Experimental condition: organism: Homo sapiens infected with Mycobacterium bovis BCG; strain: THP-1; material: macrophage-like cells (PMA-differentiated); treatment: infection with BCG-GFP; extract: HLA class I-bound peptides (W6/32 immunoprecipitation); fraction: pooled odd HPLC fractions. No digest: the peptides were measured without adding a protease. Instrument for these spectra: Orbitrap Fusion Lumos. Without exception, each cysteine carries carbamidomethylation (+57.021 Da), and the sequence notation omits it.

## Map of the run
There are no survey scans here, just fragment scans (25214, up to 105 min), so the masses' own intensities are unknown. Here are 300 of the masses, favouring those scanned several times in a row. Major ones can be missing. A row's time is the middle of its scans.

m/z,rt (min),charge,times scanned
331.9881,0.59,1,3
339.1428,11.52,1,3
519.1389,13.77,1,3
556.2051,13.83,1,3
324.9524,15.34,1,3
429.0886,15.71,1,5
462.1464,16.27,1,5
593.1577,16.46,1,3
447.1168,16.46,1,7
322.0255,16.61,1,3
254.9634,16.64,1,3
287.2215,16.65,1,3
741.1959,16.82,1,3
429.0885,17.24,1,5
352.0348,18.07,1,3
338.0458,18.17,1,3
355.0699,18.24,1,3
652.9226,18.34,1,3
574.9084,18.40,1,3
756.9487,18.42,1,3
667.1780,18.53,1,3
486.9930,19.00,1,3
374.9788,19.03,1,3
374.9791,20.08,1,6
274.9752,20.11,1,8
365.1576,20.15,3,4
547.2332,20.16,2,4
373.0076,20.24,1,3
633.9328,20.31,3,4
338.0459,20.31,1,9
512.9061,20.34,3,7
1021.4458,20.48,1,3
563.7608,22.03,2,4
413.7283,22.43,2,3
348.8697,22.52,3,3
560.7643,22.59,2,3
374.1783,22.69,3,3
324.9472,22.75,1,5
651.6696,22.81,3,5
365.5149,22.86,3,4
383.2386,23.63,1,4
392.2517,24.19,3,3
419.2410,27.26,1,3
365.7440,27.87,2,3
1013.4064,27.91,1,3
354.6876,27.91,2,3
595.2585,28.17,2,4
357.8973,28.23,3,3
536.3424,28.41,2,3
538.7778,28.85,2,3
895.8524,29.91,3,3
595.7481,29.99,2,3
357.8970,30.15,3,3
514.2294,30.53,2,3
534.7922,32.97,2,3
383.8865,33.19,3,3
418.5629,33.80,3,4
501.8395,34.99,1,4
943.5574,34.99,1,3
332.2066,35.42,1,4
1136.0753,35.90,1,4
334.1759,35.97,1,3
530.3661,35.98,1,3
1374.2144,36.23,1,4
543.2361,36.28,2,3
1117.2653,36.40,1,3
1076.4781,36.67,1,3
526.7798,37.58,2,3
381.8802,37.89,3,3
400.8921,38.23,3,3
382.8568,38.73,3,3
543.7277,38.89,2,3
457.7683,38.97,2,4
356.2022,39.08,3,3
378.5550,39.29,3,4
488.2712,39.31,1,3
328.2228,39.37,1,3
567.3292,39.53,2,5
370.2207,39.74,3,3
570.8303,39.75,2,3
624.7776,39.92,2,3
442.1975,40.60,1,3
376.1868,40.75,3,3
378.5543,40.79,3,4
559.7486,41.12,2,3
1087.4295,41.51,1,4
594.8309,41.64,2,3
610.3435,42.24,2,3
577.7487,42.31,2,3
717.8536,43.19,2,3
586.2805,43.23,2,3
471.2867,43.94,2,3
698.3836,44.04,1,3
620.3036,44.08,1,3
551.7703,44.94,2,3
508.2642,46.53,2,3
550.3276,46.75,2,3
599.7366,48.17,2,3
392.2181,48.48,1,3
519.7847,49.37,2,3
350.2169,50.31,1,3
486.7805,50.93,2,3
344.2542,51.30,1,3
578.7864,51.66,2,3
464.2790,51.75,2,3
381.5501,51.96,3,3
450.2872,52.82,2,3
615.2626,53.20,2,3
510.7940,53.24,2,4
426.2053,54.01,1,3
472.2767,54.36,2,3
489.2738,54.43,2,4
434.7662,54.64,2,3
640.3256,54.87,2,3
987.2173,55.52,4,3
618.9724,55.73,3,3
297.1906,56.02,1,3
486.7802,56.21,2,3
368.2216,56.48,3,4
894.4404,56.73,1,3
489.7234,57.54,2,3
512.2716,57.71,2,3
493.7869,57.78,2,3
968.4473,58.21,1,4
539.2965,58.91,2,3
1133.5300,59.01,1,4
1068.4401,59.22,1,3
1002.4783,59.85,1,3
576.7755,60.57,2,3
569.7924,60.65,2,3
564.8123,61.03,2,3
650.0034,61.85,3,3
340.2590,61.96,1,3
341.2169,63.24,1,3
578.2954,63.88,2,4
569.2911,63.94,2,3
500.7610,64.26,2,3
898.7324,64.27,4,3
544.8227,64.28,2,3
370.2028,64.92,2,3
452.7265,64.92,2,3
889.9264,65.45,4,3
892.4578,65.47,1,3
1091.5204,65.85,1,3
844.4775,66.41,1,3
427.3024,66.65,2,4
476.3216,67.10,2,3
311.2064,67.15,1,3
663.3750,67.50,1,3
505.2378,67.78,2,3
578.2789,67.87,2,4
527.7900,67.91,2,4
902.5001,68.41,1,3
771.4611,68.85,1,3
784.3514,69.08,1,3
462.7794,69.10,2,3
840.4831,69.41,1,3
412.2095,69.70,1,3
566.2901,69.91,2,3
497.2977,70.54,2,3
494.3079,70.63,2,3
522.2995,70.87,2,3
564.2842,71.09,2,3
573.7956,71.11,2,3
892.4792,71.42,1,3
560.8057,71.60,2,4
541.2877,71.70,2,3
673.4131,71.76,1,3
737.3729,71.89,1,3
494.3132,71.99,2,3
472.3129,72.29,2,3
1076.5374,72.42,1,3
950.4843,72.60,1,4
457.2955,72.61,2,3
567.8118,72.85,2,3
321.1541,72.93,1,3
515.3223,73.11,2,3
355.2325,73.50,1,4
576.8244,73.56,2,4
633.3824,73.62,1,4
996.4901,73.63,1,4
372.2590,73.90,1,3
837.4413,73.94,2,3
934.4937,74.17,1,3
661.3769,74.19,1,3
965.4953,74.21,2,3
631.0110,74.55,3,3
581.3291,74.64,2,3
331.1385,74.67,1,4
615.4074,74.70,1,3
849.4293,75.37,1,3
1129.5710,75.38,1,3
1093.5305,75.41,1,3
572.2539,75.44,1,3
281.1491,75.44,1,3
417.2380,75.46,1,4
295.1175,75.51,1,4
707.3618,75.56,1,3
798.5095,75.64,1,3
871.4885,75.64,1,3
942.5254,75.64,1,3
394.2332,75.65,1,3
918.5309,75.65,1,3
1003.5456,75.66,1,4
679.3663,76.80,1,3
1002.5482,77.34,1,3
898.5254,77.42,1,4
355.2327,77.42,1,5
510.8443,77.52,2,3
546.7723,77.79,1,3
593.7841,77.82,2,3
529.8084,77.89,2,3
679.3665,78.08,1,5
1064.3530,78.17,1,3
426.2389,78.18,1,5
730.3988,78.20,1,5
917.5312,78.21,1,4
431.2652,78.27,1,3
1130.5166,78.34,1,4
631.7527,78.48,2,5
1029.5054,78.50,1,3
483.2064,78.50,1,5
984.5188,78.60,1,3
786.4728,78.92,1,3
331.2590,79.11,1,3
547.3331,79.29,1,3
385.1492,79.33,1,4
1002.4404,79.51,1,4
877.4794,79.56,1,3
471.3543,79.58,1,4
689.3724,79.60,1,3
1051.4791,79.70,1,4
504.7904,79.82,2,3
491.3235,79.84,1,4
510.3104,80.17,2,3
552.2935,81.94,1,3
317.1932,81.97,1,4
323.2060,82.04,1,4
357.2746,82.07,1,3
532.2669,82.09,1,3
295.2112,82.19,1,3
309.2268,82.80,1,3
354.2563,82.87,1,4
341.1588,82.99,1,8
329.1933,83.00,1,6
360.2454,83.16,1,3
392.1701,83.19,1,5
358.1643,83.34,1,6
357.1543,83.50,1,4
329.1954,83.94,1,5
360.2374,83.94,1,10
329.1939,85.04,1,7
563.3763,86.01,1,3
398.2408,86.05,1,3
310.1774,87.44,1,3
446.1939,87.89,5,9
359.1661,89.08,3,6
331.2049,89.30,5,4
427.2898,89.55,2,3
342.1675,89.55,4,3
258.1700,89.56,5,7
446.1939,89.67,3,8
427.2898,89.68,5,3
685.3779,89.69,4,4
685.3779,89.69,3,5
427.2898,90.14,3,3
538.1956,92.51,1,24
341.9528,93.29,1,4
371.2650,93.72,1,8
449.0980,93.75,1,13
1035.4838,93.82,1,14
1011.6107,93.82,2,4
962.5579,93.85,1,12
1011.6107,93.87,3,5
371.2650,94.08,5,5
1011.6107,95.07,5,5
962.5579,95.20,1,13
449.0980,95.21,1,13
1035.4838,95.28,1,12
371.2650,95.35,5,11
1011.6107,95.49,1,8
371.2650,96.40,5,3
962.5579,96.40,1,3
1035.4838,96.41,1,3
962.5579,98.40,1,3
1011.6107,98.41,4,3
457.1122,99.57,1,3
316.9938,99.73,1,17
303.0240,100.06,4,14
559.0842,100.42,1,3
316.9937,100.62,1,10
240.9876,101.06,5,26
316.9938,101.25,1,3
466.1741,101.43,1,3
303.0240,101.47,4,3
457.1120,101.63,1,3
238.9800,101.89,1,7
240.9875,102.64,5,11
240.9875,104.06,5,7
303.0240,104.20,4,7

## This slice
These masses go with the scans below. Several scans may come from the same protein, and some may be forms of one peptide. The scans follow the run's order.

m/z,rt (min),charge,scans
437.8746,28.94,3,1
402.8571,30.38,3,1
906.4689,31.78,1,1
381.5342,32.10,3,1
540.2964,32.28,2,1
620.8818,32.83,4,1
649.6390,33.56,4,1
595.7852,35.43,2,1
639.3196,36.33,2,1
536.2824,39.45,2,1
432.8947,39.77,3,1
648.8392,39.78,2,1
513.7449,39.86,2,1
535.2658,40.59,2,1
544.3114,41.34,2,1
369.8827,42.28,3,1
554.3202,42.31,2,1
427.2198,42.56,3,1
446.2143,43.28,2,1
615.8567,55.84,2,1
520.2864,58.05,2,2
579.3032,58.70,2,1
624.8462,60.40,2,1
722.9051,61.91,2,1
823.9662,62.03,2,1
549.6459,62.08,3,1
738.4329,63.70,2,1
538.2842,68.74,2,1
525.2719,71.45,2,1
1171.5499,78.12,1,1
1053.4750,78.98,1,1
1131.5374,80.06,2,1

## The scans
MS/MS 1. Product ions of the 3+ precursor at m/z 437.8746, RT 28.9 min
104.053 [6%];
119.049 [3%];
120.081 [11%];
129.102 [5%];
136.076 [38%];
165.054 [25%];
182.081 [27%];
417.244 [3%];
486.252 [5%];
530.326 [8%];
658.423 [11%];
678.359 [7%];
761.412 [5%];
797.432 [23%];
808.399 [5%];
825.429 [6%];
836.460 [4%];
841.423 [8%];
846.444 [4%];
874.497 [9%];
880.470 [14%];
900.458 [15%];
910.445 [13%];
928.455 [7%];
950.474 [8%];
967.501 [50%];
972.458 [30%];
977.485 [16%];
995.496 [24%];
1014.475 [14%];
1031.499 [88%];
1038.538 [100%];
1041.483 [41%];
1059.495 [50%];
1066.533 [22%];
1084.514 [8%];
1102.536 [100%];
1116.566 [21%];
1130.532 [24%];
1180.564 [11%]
Rank 1: MPRHRFM[Oxidation]SAY
Reliability: fairly high
Alternative assignments: M[Oxidation]PRHRFMSAY - very low
Fragment matches for the first candidate: a9 at 1102.536 | a8 at 1031.499 | b8 at 1059.495 | b8-H2O at 1041.483 | Imm-Y at 136.076 | b7 at 972.458 | y1 at 182.081 | b8-CH4SO at 995.496 | b9 at 1130.532 | a6 at 797.432 | b9-CH4SO at 1066.533 | y9-CH4SO at 1116.566 | y9 at 1180.564 | Imm-F at 120.081 | internal PRHRFM[Oxidation] at 841.423 | b5 at 678.359 | Imm-M at 104.053 | b6 at 825.429 | b6-NH3 at 808.399

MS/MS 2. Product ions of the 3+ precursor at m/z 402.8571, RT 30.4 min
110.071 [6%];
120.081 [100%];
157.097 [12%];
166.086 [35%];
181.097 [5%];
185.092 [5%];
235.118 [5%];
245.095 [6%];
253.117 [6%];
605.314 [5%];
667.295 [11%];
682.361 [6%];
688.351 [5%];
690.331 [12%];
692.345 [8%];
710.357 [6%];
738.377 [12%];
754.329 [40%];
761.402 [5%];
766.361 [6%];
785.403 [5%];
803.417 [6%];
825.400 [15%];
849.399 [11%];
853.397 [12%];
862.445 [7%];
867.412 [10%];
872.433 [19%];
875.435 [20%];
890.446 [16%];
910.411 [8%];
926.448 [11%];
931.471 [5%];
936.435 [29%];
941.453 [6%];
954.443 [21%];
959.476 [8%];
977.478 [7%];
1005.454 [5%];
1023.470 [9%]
Rank 1: SPM[Oxidation]HERVTSF
Reliability: high
Fragment matches: Imm-F at 120.081 | b6 at 754.329 | y1 at 166.086 | b8-H2O at 936.435 | b8 at 954.443 | y7 at 875.435 | b8-CH4SO at 890.446 | a7 at 825.400 | b6-CH4SO at 690.331 | b7 at 853.397 | y6 at 738.377 | a2 at 157.097 | internal PM[Oxidation]HER at 667.295 | a8 at 926.448 | b9-H2O at 1023.470 | b9-CH4SO at 977.478 | Imm-H at 110.071 | y2 at 253.117 | internal PM[Oxidation]HERV at 766.361 | internal PM[Oxidation] at 245.095 | b2 at 185.092

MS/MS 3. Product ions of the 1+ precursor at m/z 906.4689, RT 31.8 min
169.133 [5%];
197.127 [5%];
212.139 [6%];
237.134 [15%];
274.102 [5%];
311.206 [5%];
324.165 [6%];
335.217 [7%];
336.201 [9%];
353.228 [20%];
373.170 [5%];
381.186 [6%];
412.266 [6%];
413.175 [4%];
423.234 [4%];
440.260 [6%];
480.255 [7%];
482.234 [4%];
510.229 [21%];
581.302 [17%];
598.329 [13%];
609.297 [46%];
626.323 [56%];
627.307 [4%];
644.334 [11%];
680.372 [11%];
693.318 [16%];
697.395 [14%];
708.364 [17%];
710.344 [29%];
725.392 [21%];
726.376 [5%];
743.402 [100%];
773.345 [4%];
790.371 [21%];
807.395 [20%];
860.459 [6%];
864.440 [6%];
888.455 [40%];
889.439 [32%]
Rank 1: VPRSGEVY
Reliability: high
Fragment matches: b6 at 626.323 | b6-NH3 at 609.297 | prec-H2O at 888.455 | prec-NH3 at 889.439 | y6 at 710.344 | b7 at 725.392 | y7-NH3 at 790.371 | y7 at 807.395 | b3 at 353.228 | b7-NH3 at 708.364 | y6-NH3 at 693.318 | a7 at 697.395 | a6 at 598.329 | b5-NH3 at 480.255 | a4 at 412.266 | b4 at 440.260 | a2 at 169.133 | b2 at 197.127 | internal SGE at 274.102 | internal SGEV at 373.170 | b4-NH3 at 423.234

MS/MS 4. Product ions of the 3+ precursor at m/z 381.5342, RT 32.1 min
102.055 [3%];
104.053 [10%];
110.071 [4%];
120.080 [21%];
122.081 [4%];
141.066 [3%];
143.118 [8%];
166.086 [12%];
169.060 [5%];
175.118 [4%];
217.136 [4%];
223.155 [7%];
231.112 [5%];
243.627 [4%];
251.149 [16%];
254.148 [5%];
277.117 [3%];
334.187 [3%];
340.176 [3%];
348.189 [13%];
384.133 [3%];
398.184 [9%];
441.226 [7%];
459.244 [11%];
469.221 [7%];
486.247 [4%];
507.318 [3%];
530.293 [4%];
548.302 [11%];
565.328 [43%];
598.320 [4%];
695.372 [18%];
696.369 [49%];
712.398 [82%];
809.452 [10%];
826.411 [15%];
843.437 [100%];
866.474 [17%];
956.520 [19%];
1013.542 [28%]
Rank 1: EGIMPRHRF
Reliability: high
Fragment matches: y6 at 843.437 | y5 at 712.398 | y8 at 1013.542 | Imm-F at 120.080 | y7 at 956.520 | y5-NH3 at 695.372 | y6-NH3 at 826.411 | y5-NH3++ at 348.189 | y1 at 166.086 | y3 at 459.244 | Imm-M at 104.053 | b2-H2O at 169.060 | y4-NH3 at 598.320 | Imm-H at 110.071 | a1 at 102.055

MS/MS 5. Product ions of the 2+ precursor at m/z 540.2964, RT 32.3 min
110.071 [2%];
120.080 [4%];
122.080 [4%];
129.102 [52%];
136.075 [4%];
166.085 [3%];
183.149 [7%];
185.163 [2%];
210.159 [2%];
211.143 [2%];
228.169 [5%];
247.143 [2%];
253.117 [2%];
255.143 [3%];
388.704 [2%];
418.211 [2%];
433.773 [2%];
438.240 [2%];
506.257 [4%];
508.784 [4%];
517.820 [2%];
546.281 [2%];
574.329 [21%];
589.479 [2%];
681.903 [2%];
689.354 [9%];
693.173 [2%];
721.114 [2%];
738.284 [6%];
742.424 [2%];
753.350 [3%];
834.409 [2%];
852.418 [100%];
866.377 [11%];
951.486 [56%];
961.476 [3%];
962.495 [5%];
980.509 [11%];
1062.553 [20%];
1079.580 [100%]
Rank 1: KVYDNRVSV
Reliability: high
Fragment matches: prec at 1079.580 | y7 at 852.418 | y8 at 951.486 | y5 at 574.329 | y6 at 689.354 | b8 at 962.495 | b2 at 228.169 | Imm-Y at 136.075 | b4 at 506.257 | b7++ at 438.240 | b6++ at 388.704 | y7-H2O at 834.409 | b2-NH3 at 211.143 | b2-H2O at 210.159

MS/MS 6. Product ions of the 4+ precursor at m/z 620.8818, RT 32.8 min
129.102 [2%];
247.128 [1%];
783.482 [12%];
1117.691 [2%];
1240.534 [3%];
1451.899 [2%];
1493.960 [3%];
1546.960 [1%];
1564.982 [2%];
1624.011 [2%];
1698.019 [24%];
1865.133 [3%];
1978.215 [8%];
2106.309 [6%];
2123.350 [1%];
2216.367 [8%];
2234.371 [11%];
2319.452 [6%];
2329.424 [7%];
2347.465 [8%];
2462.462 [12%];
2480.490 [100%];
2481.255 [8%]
Rank 1: AKIKARDLRGKKKEELLKQLD
Reliability: fairly high
Fragment matches: prec at 2480.490 | y14 at 1698.019 | b7 at 783.482 | b19 at 2234.371 | b20 at 2347.465 | b19-H2O at 2216.367 | b17 at 1978.215 | b20-H2O at 2329.424 | b18 at 2106.309 | a20 at 2319.452 | b13 at 1493.960 | b16 at 1865.133 | b19++ at 1117.691 | y2 at 247.128

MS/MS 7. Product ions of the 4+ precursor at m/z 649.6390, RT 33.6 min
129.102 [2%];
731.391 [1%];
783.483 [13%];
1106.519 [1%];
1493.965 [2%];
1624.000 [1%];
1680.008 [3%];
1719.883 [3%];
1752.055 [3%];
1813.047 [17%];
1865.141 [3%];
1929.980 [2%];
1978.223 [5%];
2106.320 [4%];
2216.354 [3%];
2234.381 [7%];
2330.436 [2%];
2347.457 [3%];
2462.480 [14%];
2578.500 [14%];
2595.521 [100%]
Relative to scan 6, this peptide measures about 115.03 Da heavier. Shared peaks include scan 6's b7, b13, b16, b17, b18, b19 and b20. Shifted by that mass: scan 6's y14 to 1813.047 (y15 here).
Rank 1: AKIKARDLRGKKKEELLKQLDD
Reliability: fairly high
Fragment matches: prec at 2595.521 | y15 at 1813.047 | b21 at 2462.480 | b7 at 783.483 | b19 at 2234.381 | b17 at 1978.223 | b18 at 2106.320 | b20 at 2347.457 | b16 at 1865.141 | b15 at 1752.055 | b19-H2O at 2216.354 | b20-NH3 at 2330.436 | b13 at 1493.965 | y6 at 731.391

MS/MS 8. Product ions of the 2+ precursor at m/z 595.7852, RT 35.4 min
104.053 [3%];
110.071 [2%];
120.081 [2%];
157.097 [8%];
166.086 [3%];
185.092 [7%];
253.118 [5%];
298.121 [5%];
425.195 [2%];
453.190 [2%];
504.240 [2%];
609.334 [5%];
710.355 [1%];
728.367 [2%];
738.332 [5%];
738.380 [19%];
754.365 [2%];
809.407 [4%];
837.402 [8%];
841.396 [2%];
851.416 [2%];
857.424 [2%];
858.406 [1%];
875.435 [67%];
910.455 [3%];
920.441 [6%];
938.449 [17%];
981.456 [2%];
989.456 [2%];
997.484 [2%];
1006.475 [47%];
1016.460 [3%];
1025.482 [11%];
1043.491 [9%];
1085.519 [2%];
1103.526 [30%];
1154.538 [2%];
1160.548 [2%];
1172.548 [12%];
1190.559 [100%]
Relative to scan 2, the neutral mass is about 15.99 Da lighter. Shared peaks include that scan's b2, y1, y2, y6 and y7. Shifted by that mass: that scan's b6 to 738.332, b7 to 837.402, b8 to 938.449.
Rank 1: SPMHERVTSF
Reliability: high
Fragment matches: prec at 1190.559 | y7 at 875.435 | y8 at 1006.475 | y9 at 1103.526 | y6 at 738.380 | b8 at 938.449 | b9 at 1025.482 | a2 at 157.097 | b7 at 837.402 | b2 at 185.092 | b8-H2O at 920.441 | y5 at 609.334 | b3-H2O at 298.121 | y2 at 253.118 | b6 at 738.332 | a7 at 809.407 | y1 at 166.086 | a8 at 910.455 | Imm-M at 104.053 | b4 at 453.190 | a4 at 425.195 | Imm-H at 110.071 | y9-H2O at 1085.519 | y8-NH3 at 989.456 | Imm-F at 120.081 | a9 at 997.484 | b9-H2O++ at 504.240 | y7-H2O at 857.424 | y7-NH3 at 858.406

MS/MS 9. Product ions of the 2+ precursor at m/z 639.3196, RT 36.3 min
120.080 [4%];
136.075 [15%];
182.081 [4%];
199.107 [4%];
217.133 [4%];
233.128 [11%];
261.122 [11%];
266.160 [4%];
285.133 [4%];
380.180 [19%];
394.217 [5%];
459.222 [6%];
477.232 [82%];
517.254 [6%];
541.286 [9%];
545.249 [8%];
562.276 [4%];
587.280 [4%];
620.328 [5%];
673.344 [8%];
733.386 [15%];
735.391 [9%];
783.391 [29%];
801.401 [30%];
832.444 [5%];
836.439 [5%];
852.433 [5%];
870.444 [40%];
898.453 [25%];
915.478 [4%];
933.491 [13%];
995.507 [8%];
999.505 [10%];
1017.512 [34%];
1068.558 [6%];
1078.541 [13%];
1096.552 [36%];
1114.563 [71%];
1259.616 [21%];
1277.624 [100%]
Rank 1: YPFHKQPPTY
Reliability: high
Fragment matches: prec at 1277.624 | y4 at 477.232 | y9 at 1114.563 | y7 at 870.444 | b9 at 1096.552 | y8 at 1017.512 | b6 at 801.401 | b6-H2O at 783.391 | b7 at 898.453 | y3 at 380.180 | Imm-Y at 136.075 | y6 at 733.386 | b9-H2O at 1078.541 | a2 at 233.128 | b2 at 261.122 | y8-H2O at 999.505 | internal FHKQ at 541.286 | internal PFHKQP at 735.391 | b4 at 545.249 | b5 at 673.344 | b8 at 995.507 | a9 at 1068.558 | a4 at 517.254 | y4-H2O at 459.222 | y7-H2O at 852.433 | internal HKQ at 394.217 | internal PT at 199.107 | y1 at 182.081 | Imm-F at 120.080 | y5-H2O at 587.280 | internal HK at 266.160 | internal FH at 285.133

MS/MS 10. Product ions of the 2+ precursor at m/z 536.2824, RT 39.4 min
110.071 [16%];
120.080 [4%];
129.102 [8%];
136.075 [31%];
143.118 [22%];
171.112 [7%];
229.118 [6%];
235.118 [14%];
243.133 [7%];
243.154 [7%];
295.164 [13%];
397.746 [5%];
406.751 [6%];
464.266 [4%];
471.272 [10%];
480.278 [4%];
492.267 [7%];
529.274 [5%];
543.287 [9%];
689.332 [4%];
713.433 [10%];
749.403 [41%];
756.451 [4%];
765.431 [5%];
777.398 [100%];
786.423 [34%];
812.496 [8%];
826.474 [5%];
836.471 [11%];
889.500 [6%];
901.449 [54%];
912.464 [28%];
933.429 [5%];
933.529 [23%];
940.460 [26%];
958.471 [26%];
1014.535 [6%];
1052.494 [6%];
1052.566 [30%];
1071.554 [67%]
Rank 1: GLDTRPHYI
Reliability: high
Fragment matches: b7 at 777.398 | prec at 1071.554 | y7 at 901.449 | a7 at 749.403 | y6 at 786.423 | Imm-Y at 136.075 | a8 at 912.464 | b8 at 940.460 | a2 at 143.118 | Imm-H at 110.071 | internal PH at 235.118 | y2 at 295.164 | b5 at 543.287 | internal TRPH at 492.267 | b2 at 171.112 | internal LD at 229.118 | y8 at 1014.535 | y4 at 529.274

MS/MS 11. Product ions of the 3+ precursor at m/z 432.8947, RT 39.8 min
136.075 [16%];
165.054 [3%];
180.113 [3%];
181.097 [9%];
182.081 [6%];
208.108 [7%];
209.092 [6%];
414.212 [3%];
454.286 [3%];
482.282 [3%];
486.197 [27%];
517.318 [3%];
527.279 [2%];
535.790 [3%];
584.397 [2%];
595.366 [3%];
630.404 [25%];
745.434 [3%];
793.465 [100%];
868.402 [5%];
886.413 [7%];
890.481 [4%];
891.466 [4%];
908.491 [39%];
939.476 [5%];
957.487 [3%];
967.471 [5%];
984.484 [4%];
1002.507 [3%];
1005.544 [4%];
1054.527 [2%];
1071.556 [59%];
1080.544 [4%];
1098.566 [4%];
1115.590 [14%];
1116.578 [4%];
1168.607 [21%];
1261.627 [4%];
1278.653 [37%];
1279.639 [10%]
Rank 1: QPYDSRRVLY
Reliability: high
Fragment matches: y6 at 793.465 | y8 at 1071.556 | y7 at 908.491 | b4-H2O at 486.197 | y9 at 1168.607 | Imm-Y at 136.075 | b9 at 1115.590 | b2-H2O at 208.108 | b7-NH3 at 886.413 | y1 at 182.081 | b2-NH3 at 209.092 | b9-NH3 at 1098.566 | y7-H2O at 890.481 | y7-NH3 at 891.466 | b8 at 1002.507 | y8-H2O++ at 527.279 | y8-NH3 at 1054.527

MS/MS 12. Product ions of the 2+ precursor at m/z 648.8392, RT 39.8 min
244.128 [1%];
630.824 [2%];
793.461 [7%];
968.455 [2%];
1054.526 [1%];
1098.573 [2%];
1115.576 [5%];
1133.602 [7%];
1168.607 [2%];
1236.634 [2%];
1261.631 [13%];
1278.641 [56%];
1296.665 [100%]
Same neutral mass as scan 11, in a different charge state and at about the same time. Shared peaks include that scan's b9, y6 and y9.
Rank 1: QPYDSRRVLY
Reliability: fairly high
Fragment matches: prec at 1296.665 | y6 at 793.461 | b9 at 1115.576 | b9-NH3 at 1098.573 | y9 at 1168.607 | y8-NH3 at 1054.526

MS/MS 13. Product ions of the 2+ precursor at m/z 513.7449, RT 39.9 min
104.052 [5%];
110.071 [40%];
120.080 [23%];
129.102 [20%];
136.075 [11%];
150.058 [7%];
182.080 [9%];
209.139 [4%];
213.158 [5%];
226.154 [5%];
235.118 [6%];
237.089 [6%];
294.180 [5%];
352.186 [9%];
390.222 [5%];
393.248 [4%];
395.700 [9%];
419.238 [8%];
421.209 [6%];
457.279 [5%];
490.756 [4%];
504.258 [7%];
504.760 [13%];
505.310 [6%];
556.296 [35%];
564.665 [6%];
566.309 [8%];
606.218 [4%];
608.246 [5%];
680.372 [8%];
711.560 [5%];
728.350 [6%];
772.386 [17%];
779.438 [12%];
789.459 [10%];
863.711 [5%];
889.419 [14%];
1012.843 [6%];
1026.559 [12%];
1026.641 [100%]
Rank 1: HPAIHFSSM
Reliability: high
Fragment matches: Imm-H at 110.071 | b5 at 556.296 | Imm-F at 120.080 | b7-H2O at 772.386 | y8 at 889.419 | b6++ at 352.186 | b7++ at 395.700 | b4 at 419.238 | internal PAIHF at 566.309 | y1 at 150.058 | y2 at 237.089 | b2 at 235.118 | y5 at 608.246 | Imm-M at 104.052

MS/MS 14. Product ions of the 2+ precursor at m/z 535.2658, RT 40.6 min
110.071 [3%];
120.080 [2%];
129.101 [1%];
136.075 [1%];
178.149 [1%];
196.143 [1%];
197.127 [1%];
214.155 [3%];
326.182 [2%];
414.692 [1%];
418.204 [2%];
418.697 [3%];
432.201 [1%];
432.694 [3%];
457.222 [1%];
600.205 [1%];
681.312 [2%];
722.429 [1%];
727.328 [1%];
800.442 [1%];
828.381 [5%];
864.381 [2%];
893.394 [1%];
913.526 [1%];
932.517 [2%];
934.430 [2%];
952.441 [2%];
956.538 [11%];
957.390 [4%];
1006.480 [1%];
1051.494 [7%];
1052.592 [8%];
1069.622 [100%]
Rank 1: QLFSHMHAV
Reliability: high
Fragment matches: y7 at 828.381 | b7-NH3++ at 432.694 | Imm-H at 110.071 | a2 at 214.155 | b8 at 952.441 | y6 at 681.312 | b7-NH3 at 864.381 | Imm-F at 120.080 | y3 at 326.182 | b8-H2O at 934.430 | b7-H2O++ at 432.201 | y7++ at 414.692 | y4 at 457.222 | b6-NH3 at 727.328

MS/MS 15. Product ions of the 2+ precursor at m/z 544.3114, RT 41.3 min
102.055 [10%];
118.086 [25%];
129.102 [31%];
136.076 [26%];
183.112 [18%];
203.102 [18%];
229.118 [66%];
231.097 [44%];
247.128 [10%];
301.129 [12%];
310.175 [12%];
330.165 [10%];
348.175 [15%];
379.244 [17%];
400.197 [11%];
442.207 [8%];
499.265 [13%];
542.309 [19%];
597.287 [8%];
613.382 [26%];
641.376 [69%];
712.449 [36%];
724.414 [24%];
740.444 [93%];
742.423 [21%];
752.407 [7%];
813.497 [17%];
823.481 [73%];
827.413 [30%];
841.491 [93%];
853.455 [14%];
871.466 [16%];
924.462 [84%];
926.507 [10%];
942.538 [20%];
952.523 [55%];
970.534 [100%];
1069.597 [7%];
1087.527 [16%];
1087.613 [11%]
Rank 1: KLHYVVTEV
Reliability: high
Fragment matches: b8 at 970.534 | b6 at 740.444 | b7 at 841.491 | b7-H2O at 823.481 | b5 at 641.376 | y2-H2O at 229.118 | b8-H2O at 952.523 | internal TE at 231.097 | a6 at 712.449 | Imm-Y at 136.076 | a5 at 613.382 | y1 at 118.086 | a8 at 942.538 | b4 at 542.309 | internal TE-CO at 203.102 | a7 at 813.497 | b3 at 379.244 | y3 at 348.175 | internal HYVV at 499.265 | internal HY at 301.129 | prec at 1087.613 | internal HYV at 400.197 | y2 at 247.128 | y3-H2O at 330.165 | Imm-E at 102.055

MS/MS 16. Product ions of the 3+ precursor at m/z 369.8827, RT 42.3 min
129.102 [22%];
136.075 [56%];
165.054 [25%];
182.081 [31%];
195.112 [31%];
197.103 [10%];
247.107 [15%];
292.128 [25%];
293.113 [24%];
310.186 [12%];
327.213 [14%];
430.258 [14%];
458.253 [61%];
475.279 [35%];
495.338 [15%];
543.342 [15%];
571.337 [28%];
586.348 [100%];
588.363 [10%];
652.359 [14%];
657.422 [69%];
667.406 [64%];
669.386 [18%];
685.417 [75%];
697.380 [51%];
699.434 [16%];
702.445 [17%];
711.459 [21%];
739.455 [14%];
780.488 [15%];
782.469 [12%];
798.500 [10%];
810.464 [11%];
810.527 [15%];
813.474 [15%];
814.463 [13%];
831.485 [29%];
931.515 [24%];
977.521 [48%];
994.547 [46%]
Rank 1: LGRLMKVQY
Reliability: high
Fragment matches: internal GRLM at 458.253 | Imm-Y at 136.075 | y8-NH3 at 977.521 | y8 at 994.547 | y1 at 182.081 | b5 at 571.337 | y2-H2O at 292.128 | y2-NH3 at 293.113 | b6 at 699.434 | a5 at 543.342 | b7-H2O at 780.488 | b3 at 327.213 | b3-NH3 at 310.186 | b7 at 798.500

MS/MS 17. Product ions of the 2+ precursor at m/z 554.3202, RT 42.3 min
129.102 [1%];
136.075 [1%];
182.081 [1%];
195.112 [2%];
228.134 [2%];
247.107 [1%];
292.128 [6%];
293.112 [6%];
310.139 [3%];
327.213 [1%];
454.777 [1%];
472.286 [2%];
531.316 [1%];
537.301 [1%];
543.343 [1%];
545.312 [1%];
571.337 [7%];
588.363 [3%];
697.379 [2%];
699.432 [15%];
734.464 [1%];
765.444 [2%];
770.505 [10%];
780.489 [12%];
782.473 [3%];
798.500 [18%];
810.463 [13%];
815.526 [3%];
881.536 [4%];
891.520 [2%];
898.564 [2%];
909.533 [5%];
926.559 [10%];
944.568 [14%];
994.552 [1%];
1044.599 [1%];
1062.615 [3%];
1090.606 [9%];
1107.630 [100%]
Same neutral mass as scan 16, in a different charge state and at about the same time. Recurring here: scan 16's b3, b5, b6, b7, y1 and y8.
Rank 1: LGRLMKVQY
Reliability: high
Fragment matches: prec at 1107.630 | b7 at 798.500 | b6 at 699.432 | b7-H2O at 780.489 | a7 at 770.505 | b8 at 926.559 | b5 at 571.337 | y2-H2O at 292.128 | y2-NH3 at 293.112 | b8-NH3 at 909.533 | y2 at 310.139 | a8 at 898.564 | y1 at 182.081 | b3 at 327.213 | a5 at 543.343 | y8 at 994.552 | prec-H2O++ at 545.312 | b8-H2O++ at 454.777 | y4 at 537.301 | Imm-Y at 136.075

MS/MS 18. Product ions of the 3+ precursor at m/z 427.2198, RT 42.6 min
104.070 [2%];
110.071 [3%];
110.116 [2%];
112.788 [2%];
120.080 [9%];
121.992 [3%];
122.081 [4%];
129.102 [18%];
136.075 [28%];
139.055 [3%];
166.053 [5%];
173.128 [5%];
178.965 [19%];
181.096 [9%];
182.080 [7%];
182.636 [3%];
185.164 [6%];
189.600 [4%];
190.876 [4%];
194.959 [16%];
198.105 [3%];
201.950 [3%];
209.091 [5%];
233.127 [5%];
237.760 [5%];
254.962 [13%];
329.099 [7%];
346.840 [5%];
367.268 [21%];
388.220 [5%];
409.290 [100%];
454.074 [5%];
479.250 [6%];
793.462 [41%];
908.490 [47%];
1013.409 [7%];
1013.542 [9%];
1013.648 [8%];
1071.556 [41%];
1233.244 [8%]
Relative to scan 11, the neutral mass is about 17.02 Da lighter. Shared peaks include that scan's y1, y6, y7 and y8.
Rank 1: [Gln->pyro-Glu]-QPYDSRRVLY
Reliability: fairly high
Fragment matches: y7 at 908.490 | y8 at 1071.556 | y6 at 793.462 | Imm-Y at 136.075 | a2 at 181.096 | y1 at 182.080 | b2 at 209.091

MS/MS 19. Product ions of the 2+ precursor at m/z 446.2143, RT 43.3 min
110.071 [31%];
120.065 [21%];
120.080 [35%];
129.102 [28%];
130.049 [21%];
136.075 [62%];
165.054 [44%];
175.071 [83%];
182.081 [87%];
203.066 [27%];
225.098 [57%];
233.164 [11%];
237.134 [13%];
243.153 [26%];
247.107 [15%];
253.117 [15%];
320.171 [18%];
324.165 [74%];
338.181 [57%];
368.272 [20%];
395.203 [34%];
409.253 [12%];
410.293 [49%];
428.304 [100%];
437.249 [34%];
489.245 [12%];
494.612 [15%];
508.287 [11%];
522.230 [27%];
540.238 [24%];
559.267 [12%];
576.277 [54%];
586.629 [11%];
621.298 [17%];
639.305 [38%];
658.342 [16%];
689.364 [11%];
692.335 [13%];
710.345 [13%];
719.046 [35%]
Rank 1: DSISHVAY
Reliability: high
Fragment matches: y1 at 182.081 | a2 at 175.071 | internal SHV at 324.165 | Imm-Y at 136.075 | internal ISH at 338.181 | y5 at 576.277 | b6 at 639.305 | internal SHVA at 395.203 | internal ISHV at 437.249 | Imm-H at 110.071 | b2 at 203.066 | b5-H2O at 522.230 | b5 at 540.238 | internal ISH-H2O at 320.171 | b6-H2O at 621.298 | y2 at 253.117 | b7-H2O at 692.335 | b7 at 710.345 | y4 at 489.245 | y6 at 689.364

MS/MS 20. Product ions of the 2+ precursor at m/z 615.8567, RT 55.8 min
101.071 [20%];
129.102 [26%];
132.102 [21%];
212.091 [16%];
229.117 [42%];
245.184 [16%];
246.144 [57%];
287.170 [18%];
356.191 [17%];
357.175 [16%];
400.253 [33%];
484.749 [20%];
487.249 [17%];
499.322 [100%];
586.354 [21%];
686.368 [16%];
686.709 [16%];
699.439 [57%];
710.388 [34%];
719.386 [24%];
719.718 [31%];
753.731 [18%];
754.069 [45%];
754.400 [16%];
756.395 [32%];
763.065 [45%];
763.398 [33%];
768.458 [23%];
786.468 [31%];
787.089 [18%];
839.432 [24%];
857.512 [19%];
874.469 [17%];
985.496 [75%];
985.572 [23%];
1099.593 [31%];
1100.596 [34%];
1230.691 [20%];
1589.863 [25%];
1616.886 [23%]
Rank 1: TGKLVSLSAQNL
Reliability: high
Fragment matches: b5 at 499.322 | b7 at 699.439 | y2 at 246.144 | y2-NH3 at 229.117 | b4 at 400.253 | b8 at 786.468 | b8-H2O at 768.458 | b10 at 985.572 | y1 at 132.102 | b6 at 586.354 | Imm-Q at 101.071 | b9 at 857.512 | b3 at 287.170 | y3-H2O at 356.191 | y3-NH3 at 357.175

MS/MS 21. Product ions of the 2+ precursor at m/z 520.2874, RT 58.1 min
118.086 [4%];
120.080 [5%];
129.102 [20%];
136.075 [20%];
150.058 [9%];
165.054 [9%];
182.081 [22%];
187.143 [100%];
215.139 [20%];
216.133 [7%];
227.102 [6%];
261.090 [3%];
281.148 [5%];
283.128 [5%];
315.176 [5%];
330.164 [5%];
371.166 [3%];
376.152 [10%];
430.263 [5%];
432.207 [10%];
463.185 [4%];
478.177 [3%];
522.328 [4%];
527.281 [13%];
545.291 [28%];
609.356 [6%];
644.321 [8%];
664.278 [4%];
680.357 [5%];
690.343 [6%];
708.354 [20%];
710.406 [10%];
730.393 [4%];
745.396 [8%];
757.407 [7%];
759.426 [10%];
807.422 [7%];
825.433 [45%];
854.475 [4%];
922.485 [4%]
Rank 1: TLDTSKLYV
Reliability: high
Fragment matches: a2 at 187.143 | y7 at 825.433 | b2 at 215.139 | Imm-Y at 136.075 | internal DTSK at 432.207 | b7 at 759.426 | y6 at 710.406 | y7-H2O at 807.422 | internal SK at 216.133 | y5 at 609.356 | y2 at 281.148 | internal TSKL at 430.263 | b3 at 330.164 | y4 at 522.328 | y1 at 118.086 | b8 at 922.485

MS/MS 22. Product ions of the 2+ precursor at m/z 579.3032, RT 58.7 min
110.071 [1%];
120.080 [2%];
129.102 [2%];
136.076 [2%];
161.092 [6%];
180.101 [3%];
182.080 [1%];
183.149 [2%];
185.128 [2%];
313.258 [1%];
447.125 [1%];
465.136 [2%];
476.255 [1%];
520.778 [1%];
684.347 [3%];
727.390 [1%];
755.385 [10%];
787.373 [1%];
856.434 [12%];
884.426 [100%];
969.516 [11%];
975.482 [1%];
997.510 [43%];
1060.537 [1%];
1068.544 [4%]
Rank 1: PLDRAMAELAA
Reliability: high
Fragment matches: b8 at 884.426 | b9 at 997.510 | a8 at 856.434 | a9 at 969.516 | b7 at 755.385 | y2 at 161.092 | b10 at 1068.544 | b6 at 684.347 | internal LA at 185.128 | a2 at 183.149 | y10 at 1060.537 | a7 at 727.390

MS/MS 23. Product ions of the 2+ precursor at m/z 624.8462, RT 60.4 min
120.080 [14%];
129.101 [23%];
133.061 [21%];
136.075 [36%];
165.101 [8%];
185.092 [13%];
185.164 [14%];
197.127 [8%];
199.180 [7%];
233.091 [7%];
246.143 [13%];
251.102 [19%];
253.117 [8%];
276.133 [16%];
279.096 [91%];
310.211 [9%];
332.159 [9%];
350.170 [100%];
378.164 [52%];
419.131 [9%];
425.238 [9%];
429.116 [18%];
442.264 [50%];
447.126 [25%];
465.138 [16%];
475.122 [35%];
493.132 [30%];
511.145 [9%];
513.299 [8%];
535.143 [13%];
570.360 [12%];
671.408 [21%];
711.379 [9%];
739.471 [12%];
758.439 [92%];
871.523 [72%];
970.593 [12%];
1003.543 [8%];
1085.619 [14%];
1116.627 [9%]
Rank 1: YDVLSTKPVLN
Reliability: high
Fragment matches: a3 at 350.170 | y7 at 758.439 | b2 at 279.096 | y8 at 871.523 | b3 at 378.164 | y4 at 442.264 | Imm-Y at 136.075 | y6 at 671.408 | y1 at 133.061 | a2 at 251.102 | y10 at 1085.619 | y2 at 246.143 | y5 at 570.360 | y9 at 970.593 | internal PVL at 310.211 | b10 at 1116.627 | y4-NH3 at 425.238 | internal PV at 197.127 | b9 at 1003.543

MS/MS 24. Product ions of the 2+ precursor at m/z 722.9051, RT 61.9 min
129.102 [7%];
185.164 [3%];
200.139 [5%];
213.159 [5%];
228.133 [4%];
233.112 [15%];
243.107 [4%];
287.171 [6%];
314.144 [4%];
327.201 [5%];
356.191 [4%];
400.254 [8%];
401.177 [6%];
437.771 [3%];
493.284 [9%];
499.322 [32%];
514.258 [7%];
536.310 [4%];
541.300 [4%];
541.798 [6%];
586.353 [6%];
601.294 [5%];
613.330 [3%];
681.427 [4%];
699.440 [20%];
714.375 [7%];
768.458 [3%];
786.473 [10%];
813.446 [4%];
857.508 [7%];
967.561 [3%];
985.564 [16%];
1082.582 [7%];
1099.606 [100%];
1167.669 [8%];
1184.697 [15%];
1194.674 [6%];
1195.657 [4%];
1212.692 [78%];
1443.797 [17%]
Against scan 20, the neutral mass is about 214.10 Da heavier. Shared peaks include scan 20's b3, b4, b5, b6, b7, b8, b9 and b10.
Rank 1: TGKLVSLSAQNLVD
Reliability: high
Fragment matches: b11 at 1099.606 | b12 at 1212.692 | b5 at 499.322 | b7 at 699.440 | b10 at 985.564 | y2 at 233.112 | a12 at 1184.697 | b8 at 786.473 | b10++ at 493.284 | b4 at 400.254 | b9 at 857.508 | b11-NH3 at 1082.582 | b12-H2O at 1194.674 | b6 at 586.353 | internal SAQN at 401.177 | b11-NH3++ at 541.798 | b3 at 287.171 | internal NL-CO at 200.139 | internal NLV at 327.201 | internal LV at 213.159 | b7-H2O at 681.427 | b12-NH3 at 1195.657 | internal QNL at 356.191 | internal QN at 243.107 | internal NL at 228.133 | internal AQN at 314.144 | b11-H2O++ at 541.300 | internal LV-CO at 185.164 | b10-H2O at 967.561 | b8-H2O at 768.458

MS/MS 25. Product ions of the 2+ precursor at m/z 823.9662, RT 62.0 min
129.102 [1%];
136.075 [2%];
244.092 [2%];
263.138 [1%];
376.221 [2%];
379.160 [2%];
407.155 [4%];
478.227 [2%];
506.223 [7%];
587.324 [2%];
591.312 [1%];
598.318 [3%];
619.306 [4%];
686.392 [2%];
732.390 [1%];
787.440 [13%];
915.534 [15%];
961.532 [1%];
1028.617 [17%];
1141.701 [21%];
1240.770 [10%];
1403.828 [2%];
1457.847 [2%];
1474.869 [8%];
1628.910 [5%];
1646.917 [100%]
Rank 1: GDAYVILKTVQLRNG
Reliability: high
Fragment matches: prec at 1646.917 | y10 at 1141.701 | y9 at 1028.617 | y8 at 915.534 | y7 at 787.440 | y11 at 1240.770 | y13 at 1474.869 | b5 at 506.223 | b6 at 619.306 | b4 at 407.155 | a4 at 379.160 | y12 at 1403.828 | y6 at 686.392 | b3 at 244.092 | a5 at 478.227 | internal YVI at 376.221 | Imm-Y at 136.075 | b13 at 1457.847 | y5 at 587.324 | internal YV at 263.138 | b9 at 961.532 | b7 at 732.390 | a6 at 591.312

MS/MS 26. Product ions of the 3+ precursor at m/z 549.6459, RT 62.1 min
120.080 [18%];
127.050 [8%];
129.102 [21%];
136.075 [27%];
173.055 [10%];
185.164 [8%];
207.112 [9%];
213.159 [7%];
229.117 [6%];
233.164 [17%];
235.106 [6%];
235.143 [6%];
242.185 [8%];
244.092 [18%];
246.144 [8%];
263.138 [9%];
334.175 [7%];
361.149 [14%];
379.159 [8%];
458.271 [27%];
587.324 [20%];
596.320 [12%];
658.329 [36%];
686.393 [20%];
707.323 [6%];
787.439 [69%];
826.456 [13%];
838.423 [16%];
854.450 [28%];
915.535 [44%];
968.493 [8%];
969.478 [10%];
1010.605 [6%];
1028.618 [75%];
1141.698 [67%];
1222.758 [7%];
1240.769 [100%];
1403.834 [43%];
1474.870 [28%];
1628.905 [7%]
The same neutral mass as scan 25, in a different charge state and at about the same time. The peaks in common include scan 25's y6, y7, y8, y9, y10, y11, y12 and y13.
Rank 1: GDAYVILKTVQLRNG
Reliability: high
Fragment matches: y11 at 1240.769 | y9 at 1028.618 | y7 at 787.439 | y10 at 1141.698 | y8 at 915.535 | y12 at 1403.834 | y13 at 1474.870 | Imm-Y at 136.075 | y8++ at 458.271 | y6 at 686.393 | y5 at 587.324 | b3 at 244.092 | b2 at 173.055 | internal AY-CO at 207.112 | internal YV at 263.138 | internal LK at 242.185 | internal VI-CO at 185.164 | y11-H2O at 1222.758 | internal VI at 213.159 | internal AYV at 334.175 | internal YV-CO at 235.143 | internal AY at 235.106 | y9-H2O at 1010.605

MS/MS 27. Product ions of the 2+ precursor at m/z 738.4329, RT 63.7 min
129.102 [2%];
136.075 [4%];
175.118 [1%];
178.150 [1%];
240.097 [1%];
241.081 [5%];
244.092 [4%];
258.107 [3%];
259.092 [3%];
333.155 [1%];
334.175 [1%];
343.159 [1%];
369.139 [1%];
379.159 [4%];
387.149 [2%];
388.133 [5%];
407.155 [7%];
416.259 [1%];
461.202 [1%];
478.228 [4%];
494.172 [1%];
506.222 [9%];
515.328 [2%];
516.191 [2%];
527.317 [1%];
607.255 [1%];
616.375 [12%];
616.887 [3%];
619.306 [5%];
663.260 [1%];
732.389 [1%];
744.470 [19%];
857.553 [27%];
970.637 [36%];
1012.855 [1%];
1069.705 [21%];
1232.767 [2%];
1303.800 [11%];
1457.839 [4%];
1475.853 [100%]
Against scan 26, the neutral mass is about 171.06 Da lighter. Recurring here: scan 26's b3. Shifted by that mass: that scan's y5 to 416.259 (y3 here), y6 to 515.328 (y4 here), y7 to 616.375 (y5 here), y8 to 744.470 (y6 here), y9 to 857.553 (y7 here).
Rank 1: GDAYVILKTVQLR
Reliability: high
Fragment matches: prec at 1475.853 | y8 at 970.637 | y7 at 857.553 | y9 at 1069.705 | y6 at 744.470 | y5 at 616.375 | y11 at 1303.800 | b5 at 506.222 | b4 at 407.155 | b6 at 619.306 | a4 at 379.159 | a5 at 478.228 | b3 at 244.092 | Imm-Y at 136.075 | y10++ at 616.887 | y10 at 1232.767 | y4 at 515.328 | internal AYV at 334.175 | y3 at 416.259 | y1 at 175.118 | b7 at 732.389

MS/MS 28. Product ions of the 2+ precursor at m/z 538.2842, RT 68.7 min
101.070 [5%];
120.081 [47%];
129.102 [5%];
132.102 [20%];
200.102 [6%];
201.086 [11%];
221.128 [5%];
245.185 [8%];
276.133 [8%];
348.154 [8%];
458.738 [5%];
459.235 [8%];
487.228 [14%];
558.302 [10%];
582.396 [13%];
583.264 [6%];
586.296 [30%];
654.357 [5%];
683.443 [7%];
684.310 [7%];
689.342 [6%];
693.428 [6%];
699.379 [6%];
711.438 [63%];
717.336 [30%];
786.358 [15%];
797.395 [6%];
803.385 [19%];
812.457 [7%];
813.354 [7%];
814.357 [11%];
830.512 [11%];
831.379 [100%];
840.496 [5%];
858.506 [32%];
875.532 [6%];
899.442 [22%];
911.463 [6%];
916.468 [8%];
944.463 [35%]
Rank 1: FTTHVMNLL
Reliability: high
Fragment matches: b7 at 831.379 | Imm-F at 120.081 | b8 at 944.463 | b6 at 717.336 | b5 at 586.296 | y1 at 132.102 | a7 at 803.385 | b4 at 487.228 | b7-NH3 at 814.357 | a5 at 558.302 | y2 at 245.185 | a8 at 916.468 | a4 at 459.235 | a6 at 689.342 | y8-NH3 at 911.463 | a2 at 221.128

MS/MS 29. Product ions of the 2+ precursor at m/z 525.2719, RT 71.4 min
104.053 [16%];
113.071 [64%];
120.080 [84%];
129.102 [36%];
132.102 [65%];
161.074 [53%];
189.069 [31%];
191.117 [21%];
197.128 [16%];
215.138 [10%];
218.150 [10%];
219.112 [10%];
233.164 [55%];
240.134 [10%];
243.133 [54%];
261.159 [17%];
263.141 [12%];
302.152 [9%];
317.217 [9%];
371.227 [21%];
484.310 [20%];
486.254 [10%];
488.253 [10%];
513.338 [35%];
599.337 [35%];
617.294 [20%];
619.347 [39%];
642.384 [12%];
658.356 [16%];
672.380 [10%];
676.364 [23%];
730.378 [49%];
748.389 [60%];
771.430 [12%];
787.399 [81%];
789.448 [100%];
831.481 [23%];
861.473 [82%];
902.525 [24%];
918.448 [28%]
Rank 1: GMLEKIDMI
Reliability: high
Fragment matches: y7 at 861.473 | b7 at 787.399 | y1 at 132.102 | y6 at 748.389 | internal LE at 243.133 | a2 at 161.074 | y6-H2O at 730.378 | y5 at 619.347 | b2 at 189.069 | b8 at 918.448 | internal LEK at 371.227 | internal LEKI at 484.310 | Imm-M at 104.053 | y2 at 263.141 | internal EKID at 486.254 | internal KIDM at 488.253 | b6 at 672.380 | internal LE-CO at 215.138 | b3 at 302.152

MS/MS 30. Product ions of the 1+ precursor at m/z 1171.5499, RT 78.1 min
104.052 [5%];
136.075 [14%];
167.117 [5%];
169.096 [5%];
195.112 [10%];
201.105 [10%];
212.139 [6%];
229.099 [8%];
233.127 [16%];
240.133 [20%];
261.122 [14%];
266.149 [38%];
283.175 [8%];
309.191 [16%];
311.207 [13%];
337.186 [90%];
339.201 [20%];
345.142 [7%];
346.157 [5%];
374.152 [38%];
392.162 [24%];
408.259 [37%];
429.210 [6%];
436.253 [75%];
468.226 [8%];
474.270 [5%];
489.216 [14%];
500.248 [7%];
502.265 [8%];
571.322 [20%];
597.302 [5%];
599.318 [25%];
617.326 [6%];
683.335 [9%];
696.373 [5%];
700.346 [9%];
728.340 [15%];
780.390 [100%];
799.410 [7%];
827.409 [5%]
Rank 1: MPYPPAAVYY
Reliability: high
Fragment matches: y7 at 780.390 | internal PPAA at 337.186 | internal PPAAV at 436.253 | internal PPA at 266.149 | internal PPAAVY at 599.318 | b3 at 392.162 | internal PAA at 240.133 | internal PAAV at 339.201 | b7 at 728.340 | b4 at 489.216 | Imm-Y at 136.075 | a2 at 201.105 | a7 at 700.346 | y6 at 683.335 | internal PAAVY at 502.265 | b2 at 229.099 | a8 at 799.410 | y2 at 345.142 | internal YPPA at 429.210 | internal PYPPAA at 597.302 | b8 at 827.409 | Imm-M at 104.052

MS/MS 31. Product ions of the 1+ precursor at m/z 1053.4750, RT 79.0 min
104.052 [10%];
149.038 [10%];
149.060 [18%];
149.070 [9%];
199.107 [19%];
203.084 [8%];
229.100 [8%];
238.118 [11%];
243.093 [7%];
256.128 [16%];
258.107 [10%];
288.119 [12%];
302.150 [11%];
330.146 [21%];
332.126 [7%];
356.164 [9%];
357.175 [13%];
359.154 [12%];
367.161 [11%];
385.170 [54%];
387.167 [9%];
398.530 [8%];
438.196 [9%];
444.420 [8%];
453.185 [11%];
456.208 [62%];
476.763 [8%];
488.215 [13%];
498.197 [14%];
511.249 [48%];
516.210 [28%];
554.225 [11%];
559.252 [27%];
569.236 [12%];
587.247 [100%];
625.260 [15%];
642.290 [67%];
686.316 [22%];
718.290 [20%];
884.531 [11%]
Rank 1: MPTGEAMVAF
Reliability: high
Fragment matches: b6 at 587.247 | internal PTGEA at 456.208 | internal PTGE at 385.170 | b5 at 516.210 | a6 at 559.252 | b3 at 330.146 | b7 at 718.290 | internal PTG at 256.128 | b5-H2O at 498.197 | a5 at 488.215 | internal TGEA at 359.154 | internal TGE at 288.119 | b6-H2O at 569.236 | a3 at 302.150 | internal PTG-H2O at 238.118 | Imm-M at 104.052 | internal GEA at 258.107 | b4 at 387.167 | b2 at 229.100 | internal EAM at 332.126

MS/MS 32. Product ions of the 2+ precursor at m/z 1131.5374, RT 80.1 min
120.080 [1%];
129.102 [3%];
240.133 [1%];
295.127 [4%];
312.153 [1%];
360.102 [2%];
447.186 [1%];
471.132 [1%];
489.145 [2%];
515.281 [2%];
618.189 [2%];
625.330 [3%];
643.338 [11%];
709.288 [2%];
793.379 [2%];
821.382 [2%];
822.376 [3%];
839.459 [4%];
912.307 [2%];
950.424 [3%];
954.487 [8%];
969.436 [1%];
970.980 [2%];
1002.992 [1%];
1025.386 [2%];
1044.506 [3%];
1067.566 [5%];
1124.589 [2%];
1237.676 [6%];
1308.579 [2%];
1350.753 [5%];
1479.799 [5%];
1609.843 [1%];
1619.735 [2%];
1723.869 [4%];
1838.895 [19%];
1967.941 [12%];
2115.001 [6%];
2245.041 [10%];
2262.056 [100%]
Rank 1: [Acetyl]-SEKKQPVDLGLLEEDDEFE
Reliability: high
Fragment matches: prec at 2262.056 | b16 at 1838.895 | b17 at 1967.941 | b5 at 643.338 | b8 at 954.487 | b11 at 1237.676 | b18 at 2115.001 | b12 at 1350.753 | b9 at 1067.566 | b13 at 1479.799 | b7 at 839.459 | b15 at 1723.869 | y2 at 295.127 | b5-H2O at 625.330 | b4 at 515.281 | b10 at 1124.589 | y11 at 1308.579 | y7 at 912.307 | internal EEDD at 489.145 | internal EDD at 360.102 | y14 at 1619.735 | y8 at 1025.386 | internal PVD at 312.153 | Imm-F at 120.080

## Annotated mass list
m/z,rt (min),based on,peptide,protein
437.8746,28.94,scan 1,MPRHRFM[Oxidation]SAY (site uncertain),SF3A2
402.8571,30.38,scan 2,SPM[Oxidation]HERVTSF,KIAA0930
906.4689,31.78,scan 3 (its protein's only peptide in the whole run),VPRSGEVY,HLA-DRB1 (or a close relative) (rests on one peptide)
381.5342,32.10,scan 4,EGIMPRHRF,SF3A2
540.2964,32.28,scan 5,KVYDNRVSV,KIAA0930
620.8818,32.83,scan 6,AKIKARDLRGKKKEELLKQLD,RPL35
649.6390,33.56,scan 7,AKIKARDLRGKKKEELLKQLDD,RPL35
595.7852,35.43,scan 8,SPMHERVTSF,KIAA0930
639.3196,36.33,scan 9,YPFHKQPPTY,LMF2
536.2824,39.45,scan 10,GLDTRPHYI,VPS52
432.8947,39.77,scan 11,QPYDSRRVLY,DOP1B
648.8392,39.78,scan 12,QPYDSRRVLY,DOP1B
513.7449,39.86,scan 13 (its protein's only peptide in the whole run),HPAIHFSSM,DHRS12 (rests on one peptide)
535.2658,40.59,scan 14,QLFSHMHAV,NCSTN
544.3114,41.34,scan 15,KLHYVVTEV,TRRAP
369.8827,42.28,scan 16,LGRLMKVQY,VPS52
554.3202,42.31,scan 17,LGRLMKVQY,VPS52
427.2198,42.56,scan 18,[Gln->pyro-Glu]-QPYDSRRVLY,DOP1B
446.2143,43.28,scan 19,DSISHVAY,TRRAP
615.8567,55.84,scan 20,TGKLVSLSAQNL,CTSS
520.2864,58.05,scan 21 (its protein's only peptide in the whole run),TLDTSKLYV,RASGRF1 (rests on one peptide)
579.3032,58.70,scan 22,PLDRAMAELAA,GSN
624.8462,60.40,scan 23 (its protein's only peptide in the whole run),YDVLSTKPVLN,ASAH1 (rests on one peptide)
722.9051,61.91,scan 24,TGKLVSLSAQNLVD,CTSS
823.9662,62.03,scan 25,GDAYVILKTVQLRNG,GSN
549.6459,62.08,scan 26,GDAYVILKTVQLRNG,GSN
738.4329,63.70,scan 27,GDAYVILKTVQLR,GSN
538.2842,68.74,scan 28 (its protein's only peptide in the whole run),FTTHVMNLL,PBX1 (or a close relative) (rests on one peptide)
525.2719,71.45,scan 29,GMLEKIDMI,RBM12
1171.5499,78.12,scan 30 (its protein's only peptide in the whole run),MPYPPAAVYY,AKNA (rests on one peptide)
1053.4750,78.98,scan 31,MPTGEAMVAF,RBM12
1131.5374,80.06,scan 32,[Acetyl]-SEKKQPVDLGLLEEDDEFE,SEM1

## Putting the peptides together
- Scans 1 and 4: 2 peptides of Splicing factor 3A subunit 2 (SF3A2, Q15428, Homo sapiens). These scans cover residues 143-155 of its 464 residues.
- Scans 2, 5 and 8: 2 peptides of Uncharacterized protein KIAA0930 (KIAA0930, Q6ICG6, Homo sapiens). These scans cover residues 214-222 and 279-288 of its 404 residues.
- Scans 6 and 7: 2 peptides of Large ribosomal subunit protein uL29 (RPL35, P42766, Homo sapiens). These scans cover residues 2-23 of its 123 residues.
- Scans 10, 16 and 17: 2 peptides of Vacuolar protein sorting-associated protein 52 homolog (VPS52, Q8N1B4, Homo sapiens). These scans cover residues 304-312 and 501-509 of its 723 residues.
- Scans 15 and 19: 2 peptides of Transformation/transcription domain-associated protein (TRRAP, Q9Y4A5, Homo sapiens). These scans cover residues 885-892 and 911-919 of its 3859 residues.
- Scans 20 and 24: 2 peptides of Cathepsin S (CTSS, P25774, Homo sapiens). These scans cover residues 156-169 of its 331 residues.
- Scans 22, 25, 26 and 27: 3 peptides of Gelsolin (GSN, P06396, Homo sapiens). These scans cover residues 92-106 and 772-782 of its 782 residues.
- Scans 29 and 31: 2 peptides of RNA-binding protein 12 (RBM12, Q9NTZ6, Homo sapiens). These scans cover residues 509-517 and 895-904 of its 932 residues.